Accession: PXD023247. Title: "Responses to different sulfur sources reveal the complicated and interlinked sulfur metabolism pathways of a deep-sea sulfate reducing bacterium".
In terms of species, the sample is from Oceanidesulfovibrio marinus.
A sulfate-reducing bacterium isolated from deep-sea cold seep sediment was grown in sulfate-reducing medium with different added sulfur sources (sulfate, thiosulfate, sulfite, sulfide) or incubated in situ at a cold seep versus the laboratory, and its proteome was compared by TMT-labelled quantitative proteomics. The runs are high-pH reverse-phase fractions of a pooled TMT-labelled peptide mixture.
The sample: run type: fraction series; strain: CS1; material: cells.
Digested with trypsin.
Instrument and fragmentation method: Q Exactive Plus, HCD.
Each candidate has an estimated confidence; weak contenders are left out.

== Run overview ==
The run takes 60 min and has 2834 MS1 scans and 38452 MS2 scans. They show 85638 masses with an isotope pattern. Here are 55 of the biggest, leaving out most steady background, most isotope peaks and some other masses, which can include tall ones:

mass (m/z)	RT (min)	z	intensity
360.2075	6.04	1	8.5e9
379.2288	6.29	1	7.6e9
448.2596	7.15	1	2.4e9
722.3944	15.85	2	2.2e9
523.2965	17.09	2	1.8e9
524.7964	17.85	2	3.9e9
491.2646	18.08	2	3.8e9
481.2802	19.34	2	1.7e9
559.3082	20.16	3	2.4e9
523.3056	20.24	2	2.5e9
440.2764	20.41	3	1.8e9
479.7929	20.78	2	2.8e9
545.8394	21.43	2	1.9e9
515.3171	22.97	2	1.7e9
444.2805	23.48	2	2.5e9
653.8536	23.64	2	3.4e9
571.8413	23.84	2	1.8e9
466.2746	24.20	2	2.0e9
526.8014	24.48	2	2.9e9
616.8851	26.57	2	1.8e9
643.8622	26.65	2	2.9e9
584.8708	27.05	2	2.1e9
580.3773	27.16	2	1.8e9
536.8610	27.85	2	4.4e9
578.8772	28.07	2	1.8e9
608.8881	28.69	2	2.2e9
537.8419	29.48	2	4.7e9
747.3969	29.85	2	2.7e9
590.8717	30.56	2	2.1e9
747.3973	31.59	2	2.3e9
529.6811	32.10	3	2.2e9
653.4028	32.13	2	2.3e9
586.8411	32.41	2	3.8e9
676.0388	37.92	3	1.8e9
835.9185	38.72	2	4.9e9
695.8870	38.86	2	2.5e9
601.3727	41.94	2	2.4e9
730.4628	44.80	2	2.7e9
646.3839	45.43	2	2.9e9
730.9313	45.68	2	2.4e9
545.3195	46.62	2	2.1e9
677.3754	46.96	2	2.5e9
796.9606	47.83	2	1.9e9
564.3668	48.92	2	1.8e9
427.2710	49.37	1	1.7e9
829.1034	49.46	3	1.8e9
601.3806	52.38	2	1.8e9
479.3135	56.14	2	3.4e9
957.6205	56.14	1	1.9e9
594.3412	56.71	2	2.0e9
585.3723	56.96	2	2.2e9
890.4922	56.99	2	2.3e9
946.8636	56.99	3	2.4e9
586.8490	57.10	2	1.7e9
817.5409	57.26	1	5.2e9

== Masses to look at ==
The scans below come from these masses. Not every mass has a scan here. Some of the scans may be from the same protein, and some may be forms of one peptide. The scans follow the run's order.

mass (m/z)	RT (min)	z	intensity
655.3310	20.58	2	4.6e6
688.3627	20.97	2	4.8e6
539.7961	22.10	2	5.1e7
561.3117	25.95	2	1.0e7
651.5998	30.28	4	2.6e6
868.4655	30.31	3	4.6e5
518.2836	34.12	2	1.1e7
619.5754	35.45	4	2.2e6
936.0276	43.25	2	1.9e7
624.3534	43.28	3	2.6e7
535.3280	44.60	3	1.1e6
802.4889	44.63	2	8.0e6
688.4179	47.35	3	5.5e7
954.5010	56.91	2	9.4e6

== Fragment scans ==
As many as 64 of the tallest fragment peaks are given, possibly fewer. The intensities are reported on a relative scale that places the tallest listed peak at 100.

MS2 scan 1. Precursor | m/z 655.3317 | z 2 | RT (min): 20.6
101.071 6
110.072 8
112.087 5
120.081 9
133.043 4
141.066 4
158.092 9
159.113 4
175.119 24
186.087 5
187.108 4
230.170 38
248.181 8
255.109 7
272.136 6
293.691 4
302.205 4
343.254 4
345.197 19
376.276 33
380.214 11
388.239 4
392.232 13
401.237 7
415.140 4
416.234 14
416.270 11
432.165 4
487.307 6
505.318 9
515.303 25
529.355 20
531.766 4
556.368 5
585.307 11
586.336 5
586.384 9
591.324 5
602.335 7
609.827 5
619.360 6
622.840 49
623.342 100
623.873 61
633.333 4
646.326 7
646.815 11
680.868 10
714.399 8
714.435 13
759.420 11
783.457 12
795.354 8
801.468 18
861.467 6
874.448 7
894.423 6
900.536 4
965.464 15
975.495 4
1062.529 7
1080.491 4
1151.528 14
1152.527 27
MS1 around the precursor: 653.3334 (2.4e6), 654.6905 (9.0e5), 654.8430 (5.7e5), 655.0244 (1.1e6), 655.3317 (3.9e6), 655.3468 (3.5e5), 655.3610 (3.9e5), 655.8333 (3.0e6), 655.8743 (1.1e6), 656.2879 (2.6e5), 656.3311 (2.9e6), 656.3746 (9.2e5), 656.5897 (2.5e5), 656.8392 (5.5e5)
Explained peaks:
- y(1) +R, 175.119
- y(6), 795.354
- y(7) +V, 894.423
- y(8) +A, 965.464
- b(1) +[TMT6plex]-D, 345.197
- b(2) +A, 416.234
- b(3) +V, 515.303
- b(4) +A, 586.336
- b(5) +Q, 714.399
- b(6) +F, 861.467
- y(1)-NH3, 158.092
- y(2)-NH3, 272.136
- y(3)-NH3, 432.165
- a(2), 388.239
- a(3), 487.307
- parent-H2O++, 646.326
- parent-NH3++, 646.815
- imm. Q, 101.071
- imm. R-NH3, 112.087
- imm. F, 120.081
- imm. C(cam), 133.043
- whole tag, 230.170
Peptide matches: {"[TMT6plex]-DAVAQFC[Carbamidomethyl]NR": "near certain, 99%"}
Source protein: PilZ domain-containing protein (DQK91_19235, A0A6P1ZBF3)

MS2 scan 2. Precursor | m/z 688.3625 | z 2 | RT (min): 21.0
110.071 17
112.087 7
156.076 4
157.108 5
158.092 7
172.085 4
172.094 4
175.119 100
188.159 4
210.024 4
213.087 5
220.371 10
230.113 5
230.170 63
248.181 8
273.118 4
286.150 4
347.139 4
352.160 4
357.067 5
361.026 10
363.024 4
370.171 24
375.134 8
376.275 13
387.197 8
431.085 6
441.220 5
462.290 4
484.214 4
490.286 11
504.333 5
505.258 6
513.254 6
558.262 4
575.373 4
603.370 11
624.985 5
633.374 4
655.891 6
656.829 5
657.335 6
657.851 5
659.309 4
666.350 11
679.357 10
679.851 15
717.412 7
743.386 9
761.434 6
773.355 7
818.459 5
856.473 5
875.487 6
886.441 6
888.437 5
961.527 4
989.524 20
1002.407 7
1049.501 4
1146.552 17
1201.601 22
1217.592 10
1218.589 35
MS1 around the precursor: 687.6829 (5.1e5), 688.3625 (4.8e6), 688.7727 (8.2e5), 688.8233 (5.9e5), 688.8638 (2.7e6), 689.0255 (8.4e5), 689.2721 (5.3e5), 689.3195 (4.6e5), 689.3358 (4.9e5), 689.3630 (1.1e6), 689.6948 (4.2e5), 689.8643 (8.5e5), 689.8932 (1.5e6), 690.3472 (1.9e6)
Explained peaks:
- y(1) +R, 175.119
- y(3) +PD, 387.197
- y(5) +GN, 558.262
- y(6) +T, 659.309
- y(7) +N, 773.355
- y(8) +L, 886.441
- y(9) +Y, 1049.501
- b(2) +[TMT6plex]-PY, 490.286
- b(3) +L, 603.370
- b(4) +N, 717.412
- b(5) +T, 818.459
- b(6) +G, 875.487
- b(7) +N, 989.524
- b(9) +PD, 1201.601
- y(1)-H2O, 157.108
- y(1)-NH3, 158.092
- y(2)-NH3, 273.118
- y(3)-NH3, 370.171
- y(4)-NH3, 484.214
- a(2), 462.290
- a(3), 575.373
- a(7), 961.527
- parent-H2O++, 679.357
- parent-NH3++, 679.851
- internal-PD, 213.087
- imm. R-NH3, 112.087
- whole tag, 230.170
Peptide matches: {"[TMT6plex]-PYLNTGNPDR": "near certain, 99%"}
Source protein: Uncharacterized protein (DQK91_00650, A0A6P1ZPL1)

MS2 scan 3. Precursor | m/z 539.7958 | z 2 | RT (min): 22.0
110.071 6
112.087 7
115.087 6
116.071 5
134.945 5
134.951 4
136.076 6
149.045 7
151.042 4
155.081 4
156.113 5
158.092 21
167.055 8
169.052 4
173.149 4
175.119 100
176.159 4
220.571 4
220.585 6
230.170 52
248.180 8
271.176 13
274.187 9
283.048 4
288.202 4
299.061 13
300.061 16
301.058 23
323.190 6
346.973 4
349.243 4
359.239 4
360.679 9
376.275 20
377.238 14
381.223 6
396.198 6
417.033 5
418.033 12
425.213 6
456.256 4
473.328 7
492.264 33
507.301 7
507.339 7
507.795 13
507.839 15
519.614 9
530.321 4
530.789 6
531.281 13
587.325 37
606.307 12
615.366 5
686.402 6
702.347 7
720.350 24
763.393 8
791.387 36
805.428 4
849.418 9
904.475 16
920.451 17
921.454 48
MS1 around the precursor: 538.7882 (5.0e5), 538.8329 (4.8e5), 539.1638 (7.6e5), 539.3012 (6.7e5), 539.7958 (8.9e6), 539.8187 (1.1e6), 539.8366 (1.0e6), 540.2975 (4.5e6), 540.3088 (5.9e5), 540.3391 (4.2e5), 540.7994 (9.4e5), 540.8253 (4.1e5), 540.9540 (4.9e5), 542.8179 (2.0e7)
Explained peaks:
- y(1) +R, 175.119
- y(2) +L, 288.202
- y(3) +A, 359.239
- y(5) +NN, 587.325
- y(6) +D, 702.347
- b(1) +[TMT6plex]-F, 377.238
- b(2) +D, 492.264
- b(3) +N, 606.307
- b(4) +N, 720.350
- b(5) +A, 791.387
- b(6) +L, 904.475
- y(1)-NH3, 158.092
- y(2)-NH3, 271.176
- y(4)-NH3, 456.256
- a(1), 349.243
- a(5), 763.393
- parent-H2O++, 530.789
- parent-NH3++, 531.281
- imm. R-NH3, 112.087
- whole tag, 230.170
Peptide matches: {"[TMT6plex]-FDNNALR": "near certain, 99%"}
Source protein: Uncharacterized protein (DQK91_00650, A0A6P1ZPL1)

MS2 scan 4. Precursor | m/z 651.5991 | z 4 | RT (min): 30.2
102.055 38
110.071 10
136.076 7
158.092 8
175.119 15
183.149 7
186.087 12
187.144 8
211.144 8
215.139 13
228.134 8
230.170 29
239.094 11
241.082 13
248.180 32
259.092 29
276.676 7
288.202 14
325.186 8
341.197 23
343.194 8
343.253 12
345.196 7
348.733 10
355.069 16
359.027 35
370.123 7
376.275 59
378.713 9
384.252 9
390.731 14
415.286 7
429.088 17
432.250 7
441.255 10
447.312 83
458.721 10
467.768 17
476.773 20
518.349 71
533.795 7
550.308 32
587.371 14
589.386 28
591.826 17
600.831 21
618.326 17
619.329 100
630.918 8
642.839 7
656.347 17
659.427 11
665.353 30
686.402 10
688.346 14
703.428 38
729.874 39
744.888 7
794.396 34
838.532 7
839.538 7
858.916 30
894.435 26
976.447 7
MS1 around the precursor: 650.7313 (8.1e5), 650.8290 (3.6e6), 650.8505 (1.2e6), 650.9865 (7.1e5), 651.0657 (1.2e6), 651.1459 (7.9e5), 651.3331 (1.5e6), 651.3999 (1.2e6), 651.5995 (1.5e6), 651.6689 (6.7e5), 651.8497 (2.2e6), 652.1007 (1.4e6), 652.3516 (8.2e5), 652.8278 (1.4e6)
Explained peaks:
- y(1) +K[TMT6plex], 376.275
- y(2) +A, 447.312
- y(3) +A, 518.349
- y(4) +A, 589.386
- y(5) +N, 703.428
- b(2) +[TMT6plex]-KG, 415.286
- b(3)++ +H, 276.676
- b(4)++ +E, 341.197
- b(5)++ +V, 390.731
- b(6)++ +T, 441.255
- b(7)++ +A, 476.773
- b(8)++ +F, 550.308
- b(9)++ +T, 600.831
- b(10)++ +E, 665.353
- b(11)++ +E, 729.874
- b(12)++ +E, 794.396
- b(13)++ +E, 858.916
- b(14)++ +A, 894.435
- y(5)-NH3, 686.402
- b(6)-H2O++, 432.250
- b(7)-H2O++, 467.768
- b(9)-H2O++, 591.826
- b(10)-H2O++, 656.347
- internal-NA-CO, 158.092
- internal-NA, 186.087
- internal-IN, 228.134
- internal-EE-H2O, 241.082
- internal-EE, 259.092
- imm. E, 102.055
- imm. H, 110.071
- whole tag, 230.170
Peptide matches: {"[TMT6plex]-KGHEVTAFTEEEEAINAAAK[TMT6plex]": "very likely, 85%", "K[TMT6plex]GHEVTAFTEEEEAINAAAK[TMT6plex]": "long shot, 15%"}
Source protein: Response regulator (DQK91_21260, A0A6P1Z9X3)

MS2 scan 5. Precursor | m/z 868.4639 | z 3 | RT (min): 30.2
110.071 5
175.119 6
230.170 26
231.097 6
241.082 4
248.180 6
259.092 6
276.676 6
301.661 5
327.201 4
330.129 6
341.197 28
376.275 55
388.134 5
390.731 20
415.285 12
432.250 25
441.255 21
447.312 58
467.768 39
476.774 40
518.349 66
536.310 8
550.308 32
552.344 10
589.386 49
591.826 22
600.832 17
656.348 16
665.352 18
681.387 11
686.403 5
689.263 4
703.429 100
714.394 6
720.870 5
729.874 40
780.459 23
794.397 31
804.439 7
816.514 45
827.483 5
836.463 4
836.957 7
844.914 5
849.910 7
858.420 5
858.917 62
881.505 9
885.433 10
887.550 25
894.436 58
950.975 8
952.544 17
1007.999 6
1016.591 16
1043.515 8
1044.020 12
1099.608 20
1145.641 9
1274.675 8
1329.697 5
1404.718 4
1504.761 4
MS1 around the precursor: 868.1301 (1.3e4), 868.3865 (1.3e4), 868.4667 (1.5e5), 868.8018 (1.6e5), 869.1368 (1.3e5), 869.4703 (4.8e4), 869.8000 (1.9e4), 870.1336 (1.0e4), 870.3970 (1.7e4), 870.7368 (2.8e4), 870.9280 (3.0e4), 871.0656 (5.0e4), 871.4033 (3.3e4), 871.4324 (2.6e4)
Same neutral mass as scan 4, in a different charge state and at about the same time. A modification may sit on another residue here, which would move the fragments between the two sites. Recurring here: that scan's b(12)++, b(13)++, b(14)++, y(1), y(2), y(3), y(4) and y(5).
Explained peaks:
- y(1) +K[TMT6plex], 376.275
- y(2) +A, 447.312
- y(3) +A, 518.349
- y(4) +A, 589.386
- y(5) +N, 703.429
- y(6) +I, 816.514
- y(7) +A, 887.550
- y(8) +E, 1016.591
- y(9) +E, 1145.641
- y(10) +E, 1274.675
- y(12) +TE, 1504.761
- b(2) +K[TMT6plex]G, 415.285
- b(3) +H, 552.344
- b(3)++, 276.676
- b(4) +E, 681.387
- b(4)++, 341.197
- b(5) +V, 780.459
- b(5)++, 390.731
- b(6) +T, 881.505
- b(6)++, 441.255
- b(7) +A, 952.544
- b(7)++, 476.774
- b(8) +F, 1099.608
- b(8)++, 550.308
- b(9)++ +T, 600.832
- b(10) +E, 1329.697
- b(10)++, 665.352
- b(11)++ +E, 729.874
- b(12)++ +E, 794.397
- b(13)++ +E, 858.917
- b(14)++ +A, 894.436
- b(15)++ +I, 950.975
- b(16)++ +N, 1007.999
- b(17)++ +A, 1043.515
- y(5)-NH3, 686.403
- b(6)-H2O++, 432.250
- b(7)-H2O++, 467.768
- b(9)-H2O++, 591.826
- b(10)-H2O++, 656.348
- b(11)-H2O++, 720.870
- b(13)-H2O++, 849.910
- b(14)-H2O++, 885.433
- internal-TE, 231.097
- internal-EE-H2O, 241.082
- internal-EE, 259.092
- internal-EEA, 330.129
- internal-EEE, 388.134
- imm. H, 110.071
- whole tag, 230.170
- b(17)++ isotope, 1044.020
Peptide matches: {"K[TMT6plex]GHEVTAFTEEEEAINAAAK[TMT6plex]": "likely, 75%", "[TMT6plex]-KGHEVTAFTEEEEAINAAAK[TMT6plex]": "long shot, 25%"}
Source protein: Response regulator (DQK91_21260, A0A6P1Z9X3)

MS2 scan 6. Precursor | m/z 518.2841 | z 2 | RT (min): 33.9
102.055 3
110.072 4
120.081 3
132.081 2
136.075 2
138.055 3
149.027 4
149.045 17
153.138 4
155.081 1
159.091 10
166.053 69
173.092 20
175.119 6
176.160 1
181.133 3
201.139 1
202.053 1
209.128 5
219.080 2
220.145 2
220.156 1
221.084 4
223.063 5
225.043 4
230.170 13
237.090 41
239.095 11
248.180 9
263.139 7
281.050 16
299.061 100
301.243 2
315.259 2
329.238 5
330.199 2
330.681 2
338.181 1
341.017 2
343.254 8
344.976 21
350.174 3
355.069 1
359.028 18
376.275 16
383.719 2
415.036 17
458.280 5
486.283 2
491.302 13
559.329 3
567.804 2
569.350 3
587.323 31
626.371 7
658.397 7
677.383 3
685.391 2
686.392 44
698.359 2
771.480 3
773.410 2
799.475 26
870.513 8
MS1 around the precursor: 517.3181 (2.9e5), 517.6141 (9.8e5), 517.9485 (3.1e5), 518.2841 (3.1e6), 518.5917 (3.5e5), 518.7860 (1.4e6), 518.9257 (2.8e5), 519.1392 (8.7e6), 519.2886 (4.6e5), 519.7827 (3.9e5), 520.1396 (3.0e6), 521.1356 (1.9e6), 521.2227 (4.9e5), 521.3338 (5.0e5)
Explained peaks:
- y(1) +M[Oxidation], 166.053
- y(2) +A, 237.090
- y(3) +L, 350.174
- b(1) +[TMT6plex]-V, 329.238
- b(2) +E, 458.280
- b(3) +E, 587.323
- b(4) +V, 686.392
- b(5) +L, 799.475
- b(6) +A, 870.513
- y(2)-CH4SO, 173.092
- y(2)-H2O, 219.080
- a(1), 301.243
- a(3), 559.329
- a(4), 658.397
- a(5), 771.480
- parent-CH4SO++, 486.283
- imm. E, 102.055
- whole tag, 230.170
Peptide matches: {"[TMT6plex]-VEEVLAM[Oxidation]": "near certain, 99%"}
Source protein: Response regulator (DQK91_21260, A0A6P1Z9X3)

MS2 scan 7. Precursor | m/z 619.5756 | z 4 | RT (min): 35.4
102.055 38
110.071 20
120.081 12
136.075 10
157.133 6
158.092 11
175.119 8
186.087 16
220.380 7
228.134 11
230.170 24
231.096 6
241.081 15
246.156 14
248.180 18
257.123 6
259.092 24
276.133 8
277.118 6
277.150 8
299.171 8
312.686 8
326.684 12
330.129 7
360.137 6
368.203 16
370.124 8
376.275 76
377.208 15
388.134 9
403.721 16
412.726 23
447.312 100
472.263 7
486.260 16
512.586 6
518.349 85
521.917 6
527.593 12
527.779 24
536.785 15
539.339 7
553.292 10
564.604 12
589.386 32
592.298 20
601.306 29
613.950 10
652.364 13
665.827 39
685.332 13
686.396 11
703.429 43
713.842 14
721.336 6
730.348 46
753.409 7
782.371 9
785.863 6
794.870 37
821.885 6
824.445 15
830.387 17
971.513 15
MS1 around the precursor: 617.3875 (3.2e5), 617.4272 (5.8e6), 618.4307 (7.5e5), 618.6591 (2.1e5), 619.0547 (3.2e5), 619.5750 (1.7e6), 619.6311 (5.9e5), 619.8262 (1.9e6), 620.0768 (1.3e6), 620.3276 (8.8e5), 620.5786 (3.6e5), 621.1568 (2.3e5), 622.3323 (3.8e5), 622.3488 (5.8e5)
Relative to scan 4, this peptide measures about 128.09 Da lighter. The peaks in common include scan 4's y(1), y(2), y(3), y(4) and y(5). Moved by the same mass, divided by the ion's charge: scan 4's b(4)++ to 277.150 (b(3)++ here), b(5)++ to 326.684 (b(4)++ here), b(6)++ to 377.208 (b(5)++ here), b(7)++ to 412.726 (b(6)++ here), b(8)++ to 486.260 (b(7)++ here).
Explained peaks:
- y(1) +K[TMT6plex], 376.275
- y(2) +A, 447.312
- y(3) +A, 518.349
- y(4) +A, 589.386
- y(5) +N, 703.429
- b(3) +[TMT6plex]-GHE, 553.292
- b(3)++, 277.150
- b(4) +V, 652.364
- b(4)++, 326.684
- b(5) +T, 753.409
- b(5)++, 377.208
- b(6) +A, 824.445
- b(6)++, 412.726
- b(7) +F, 971.513
- b(7)++, 486.260
- b(8)++ +T, 536.785
- b(9)++ +E, 601.306
- b(10)++ +E, 665.827
- b(11)++ +E, 730.348
- b(12)++ +E, 794.870
- b(13)++ +A, 830.387
- y(5)-NH3, 686.396
- b(5)-H2O++, 368.203
- b(6)-H2O++, 403.721
- b(8)-H2O++, 527.779
- b(9)-H2O++, 592.298
- b(11)-H2O++, 721.336
- b(12)-H2O++, 785.863
- internal-NA-CO, 158.092
- internal-NA, 186.087
- internal-IN, 228.134
- internal-TE, 231.096
- internal-EE-H2O, 241.081
- internal-NAA, 257.123
- internal-EE, 259.092
- internal-AIN, 299.171
- internal-EEA, 330.129
- internal-TEE, 360.137
- internal-EEE-H2O, 370.124
- internal-EEE, 388.134
- imm. E, 102.055
- imm. H, 110.071
- imm. F, 120.081
- whole tag, 230.170
Peptide matches: {"[TMT6plex]-GHEVTAFTEEEEAINAAAK[TMT6plex]": "near certain, 99%"}
Source protein: Response regulator (DQK91_21260, A0A6P1Z9X3)

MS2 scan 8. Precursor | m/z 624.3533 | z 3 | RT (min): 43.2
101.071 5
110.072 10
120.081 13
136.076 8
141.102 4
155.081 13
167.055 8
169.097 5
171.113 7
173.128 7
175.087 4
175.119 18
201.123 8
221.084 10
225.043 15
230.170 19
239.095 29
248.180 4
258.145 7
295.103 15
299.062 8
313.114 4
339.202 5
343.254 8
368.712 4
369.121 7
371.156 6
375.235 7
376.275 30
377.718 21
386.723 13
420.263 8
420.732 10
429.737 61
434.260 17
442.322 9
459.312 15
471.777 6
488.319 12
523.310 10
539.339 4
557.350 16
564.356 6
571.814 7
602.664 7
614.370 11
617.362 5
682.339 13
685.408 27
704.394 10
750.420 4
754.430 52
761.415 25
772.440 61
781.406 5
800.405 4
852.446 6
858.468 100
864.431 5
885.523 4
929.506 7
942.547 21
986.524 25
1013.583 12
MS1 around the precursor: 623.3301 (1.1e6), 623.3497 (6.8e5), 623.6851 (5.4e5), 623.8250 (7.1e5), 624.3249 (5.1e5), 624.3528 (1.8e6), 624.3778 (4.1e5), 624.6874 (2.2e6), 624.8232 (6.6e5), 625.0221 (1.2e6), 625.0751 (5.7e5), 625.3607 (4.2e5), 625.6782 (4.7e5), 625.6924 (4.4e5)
Explained peaks:
- y(1) +R, 175.119
- y(3) +SL, 375.235
- y(4) +I, 488.319
- y(5) +E, 617.362
- y(6) +S, 704.394
- y(7) +G, 761.415
- y(8) +P, 858.468
- y(8)++, 429.737
- y(9) +A, 929.506
- y(10) +G, 986.524
- b(1) +[TMT6plex]-L, 343.254
- b(2) +V, 442.322
- b(3) +D, 557.350
- b(4) +G, 614.370
- b(5) +A, 685.408
- b(6) +S, 772.440
- b(7) +L, 885.523
- b(8) +G, 942.547
- b(9) +A, 1013.583
- y(8)-H2O++, 420.732
- b(3)-H2O, 539.339
- b(6)-H2O, 754.430
- internal-AP-CO, 141.102
- internal-PG, 155.081
- internal-AP, 169.097
- internal-LG, 171.113
- internal-SL-CO, 173.128
- internal-SL, 201.123
- internal-SLG, 258.145
- internal-LGAP, 339.202
- internal-PGSE, 371.156
- whole tag, 230.170
Peptide matches: {"[TMT6plex]-LVDGASLGAPGSEISLR": "near certain, 99%"}
Source protein: Aconitate hydratase A (E8L03_09675, A0ABX6NHU3)

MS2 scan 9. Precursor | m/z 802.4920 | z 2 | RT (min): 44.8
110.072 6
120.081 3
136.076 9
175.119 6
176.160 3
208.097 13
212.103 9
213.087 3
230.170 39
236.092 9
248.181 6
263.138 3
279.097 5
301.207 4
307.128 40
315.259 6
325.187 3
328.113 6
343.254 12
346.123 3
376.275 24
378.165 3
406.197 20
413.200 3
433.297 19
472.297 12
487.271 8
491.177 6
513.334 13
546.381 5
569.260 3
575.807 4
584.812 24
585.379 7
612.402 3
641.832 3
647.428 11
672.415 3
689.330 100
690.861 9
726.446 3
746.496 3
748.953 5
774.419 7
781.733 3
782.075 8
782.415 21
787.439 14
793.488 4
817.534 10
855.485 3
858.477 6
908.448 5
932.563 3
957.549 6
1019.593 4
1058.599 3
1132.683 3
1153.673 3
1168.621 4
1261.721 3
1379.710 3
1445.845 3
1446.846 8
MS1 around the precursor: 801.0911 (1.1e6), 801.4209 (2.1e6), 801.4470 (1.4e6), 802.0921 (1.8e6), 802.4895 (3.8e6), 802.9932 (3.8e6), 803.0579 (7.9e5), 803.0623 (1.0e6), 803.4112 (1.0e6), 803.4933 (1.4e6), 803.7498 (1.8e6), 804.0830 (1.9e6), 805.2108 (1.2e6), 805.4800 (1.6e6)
Explained peaks:
- y(1) +K[TMT6plex], 376.275
- y(2) +G, 433.297
- y(3) +I, 546.381
- y(4) +T, 647.428
- y(5) +V, 746.496
- y(6) +A, 817.534
- y(7) +D, 932.563
- y(8) +S, 1019.593
- y(9) +L, 1132.683
- y(10) +E, 1261.721
- b(1) +[TMT6plex]-L, 343.254
- b(2) +E, 472.297
- b(3) +L, 585.379
- b(4) +S, 672.415
- b(5) +D, 787.439
- b(6) +A, 858.477
- b(7) +V, 957.549
- b(8) +T, 1058.599
- b(9)-H2O, 1153.673
- a(1), 315.259
- parent-H2O++, 793.488
- whole tag, 230.170
Peptide matches: {"[TMT6plex]-LELSDAVTIGK[TMT6plex]": "near certain, 99%"}
Source protein: Uncharacterized protein (DQK91_00650, A0A6P1ZPL1)

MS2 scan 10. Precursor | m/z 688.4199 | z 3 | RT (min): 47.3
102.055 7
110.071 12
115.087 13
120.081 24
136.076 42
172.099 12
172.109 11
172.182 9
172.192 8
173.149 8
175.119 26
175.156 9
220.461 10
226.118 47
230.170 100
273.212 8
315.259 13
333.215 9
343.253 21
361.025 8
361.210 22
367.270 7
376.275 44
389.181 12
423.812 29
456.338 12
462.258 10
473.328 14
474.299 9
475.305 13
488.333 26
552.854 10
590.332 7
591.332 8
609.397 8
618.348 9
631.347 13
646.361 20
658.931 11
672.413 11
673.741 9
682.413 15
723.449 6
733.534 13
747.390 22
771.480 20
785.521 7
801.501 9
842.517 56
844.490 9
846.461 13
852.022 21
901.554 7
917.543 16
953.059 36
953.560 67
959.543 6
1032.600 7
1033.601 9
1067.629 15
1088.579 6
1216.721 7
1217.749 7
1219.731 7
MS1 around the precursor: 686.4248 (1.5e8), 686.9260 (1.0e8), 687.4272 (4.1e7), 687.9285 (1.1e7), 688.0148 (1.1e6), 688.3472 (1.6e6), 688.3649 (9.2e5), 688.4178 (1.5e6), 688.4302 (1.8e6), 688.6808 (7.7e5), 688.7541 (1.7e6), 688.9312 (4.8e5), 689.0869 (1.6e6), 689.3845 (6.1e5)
Explained peaks:
- y(1) +K[TMT6plex], 376.275
- y(2) +K[TMT6plex], 733.534
- y(2)++, 367.270
- y(3)++ +I, 423.812
- y(4)++ +E, 488.333
- y(5)++ +E, 552.854
- y(6)++ +L, 609.397
- y(7)++ +V, 658.931
- y(8)++ +E, 723.449
- y(10)++ +GV, 801.501
- y(11)++ +T, 852.022
- b(1) +[TMT6plex]-M, 361.210
- b(2) +T, 462.258
- b(4) +GV, 618.348
- b(5) +E, 747.390
- b(6) +V, 846.461
- b(7) +L, 959.543
- b(8) +E, 1088.579
- b(11)++ +EIK[TMT6plex], 844.490
- a(1), 333.215
- parent-H2O+++, 682.413
- imm. E, 102.055
- whole tag, 230.170
Peptide matches: {"[TMT6plex]-MTGVEVLEEIK[TMT6plex]K[TMT6plex]": "near certain, 99%"}
Source protein: Response regulator (DQK91_21260, A0A6P1Z9X3)

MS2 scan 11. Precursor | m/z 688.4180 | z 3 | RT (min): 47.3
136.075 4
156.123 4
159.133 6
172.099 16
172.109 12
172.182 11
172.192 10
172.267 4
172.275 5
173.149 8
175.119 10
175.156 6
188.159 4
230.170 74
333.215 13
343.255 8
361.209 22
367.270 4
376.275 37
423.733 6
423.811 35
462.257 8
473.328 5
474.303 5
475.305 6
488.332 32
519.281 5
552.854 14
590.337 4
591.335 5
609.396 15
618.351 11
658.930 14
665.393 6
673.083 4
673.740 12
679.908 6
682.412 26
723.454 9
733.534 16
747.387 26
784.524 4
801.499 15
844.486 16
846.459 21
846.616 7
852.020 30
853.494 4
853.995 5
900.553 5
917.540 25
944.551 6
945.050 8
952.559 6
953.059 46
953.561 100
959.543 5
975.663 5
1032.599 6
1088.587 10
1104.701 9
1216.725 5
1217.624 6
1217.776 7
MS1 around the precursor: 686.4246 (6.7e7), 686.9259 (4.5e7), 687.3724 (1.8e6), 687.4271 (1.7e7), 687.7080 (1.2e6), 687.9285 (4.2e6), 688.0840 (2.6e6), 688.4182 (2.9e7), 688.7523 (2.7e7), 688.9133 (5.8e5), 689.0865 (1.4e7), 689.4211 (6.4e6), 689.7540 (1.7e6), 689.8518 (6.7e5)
The same precursor as scan 10 and at about the same time. Recurring here: that scan's y(3)++, y(4)++, y(5)++, y(6)++, y(7)++, y(8)++, y(10)++ and y(11)++.
Explained peaks:
- y(1) +K[TMT6plex], 376.275
- y(2) +K[TMT6plex], 733.534
- y(2)++, 367.270
- y(3) +I, 846.616
- y(3)++, 423.811
- y(4) +E, 975.663
- y(4)++, 488.332
- y(5) +E, 1104.701
- y(5)++, 552.854
- y(6) +L, 1217.776
- y(6)++, 609.396
- y(7)++ +V, 658.930
- y(8)++ +E, 723.454
- y(10)++ +GV, 801.499
- y(11)++ +T, 852.020
- b(1) +[TMT6plex]-M, 361.209
- b(2) +T, 462.257
- b(3) +G, 519.281
- b(4) +V, 618.351
- b(5) +E, 747.387
- b(6) +V, 846.459
- b(7) +L, 959.543
- b(8) +E, 1088.587
- b(9) +E, 1217.624
- b(11)++ +IK[TMT6plex], 844.486
- a(1), 333.215
- parent-H2O+++, 682.412
- whole tag, 230.170
Peptide matches: {"[TMT6plex]-MTGVEVLEEIK[TMT6plex]K[TMT6plex]": "near certain, 99%"}
Source protein: Response regulator (DQK91_21260, A0A6P1Z9X3)

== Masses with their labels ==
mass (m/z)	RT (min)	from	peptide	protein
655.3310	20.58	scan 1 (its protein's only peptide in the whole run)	[TMT6plex]-DAVAQFC[Carbamidomethyl]NR	PilZ domain-containing protein (A0A6P1ZBF3) (rests on one peptide)
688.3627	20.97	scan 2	[TMT6plex]-PYLNTGNPDR	Uncharacterized protein (A0A6P1ZPL1)
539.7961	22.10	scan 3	[TMT6plex]-FDNNALR	Uncharacterized protein (A0A6P1ZPL1)
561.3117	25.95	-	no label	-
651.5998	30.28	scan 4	[TMT6plex]-KGHEVTAFTEEEEAINAAAK[TMT6plex] (site uncertain)	Response regulator (A0A6P1Z9X3)
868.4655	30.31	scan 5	K[TMT6plex]GHEVTAFTEEEEAINAAAK[TMT6plex] (site uncertain)	Response regulator (A0A6P1Z9X3)
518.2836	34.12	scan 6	[TMT6plex]-VEEVLAM[Oxidation]	Response regulator (A0A6P1Z9X3)
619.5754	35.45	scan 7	[TMT6plex]-GHEVTAFTEEEEAINAAAK[TMT6plex]	Response regulator (A0A6P1Z9X3)
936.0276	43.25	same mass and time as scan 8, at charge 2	[TMT6plex]-LVDGASLGAPGSEISLR	Aconitate hydratase A (A0ABX6NHU3)
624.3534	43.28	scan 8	[TMT6plex]-LVDGASLGAPGSEISLR	Aconitate hydratase A (A0ABX6NHU3)
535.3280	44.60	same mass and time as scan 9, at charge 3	[TMT6plex]-LELSDAVTIGK[TMT6plex]	Uncharacterized protein (A0A6P1ZPL1)
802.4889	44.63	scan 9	[TMT6plex]-LELSDAVTIGK[TMT6plex]	Uncharacterized protein (A0A6P1ZPL1)
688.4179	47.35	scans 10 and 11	[TMT6plex]-MTGVEVLEEIK[TMT6plex]K[TMT6plex]	Response regulator (A0A6P1Z9X3)
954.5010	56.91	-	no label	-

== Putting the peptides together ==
- Scans 2, 3 and 9: 3 peptides of Uncharacterized protein (DQK91_00650, A0A6P1ZPL1). These scans cover residues 187-197, 395-401 and 623-632 of its 685 residues.
- Scans 4, 5, 6, 7, 10 and 11: 4 peptides of Response regulator (DQK91_21260, A0A6P1Z9X3). These scans cover residues 24-43, 58-69 and 113-119 of its 119 residues.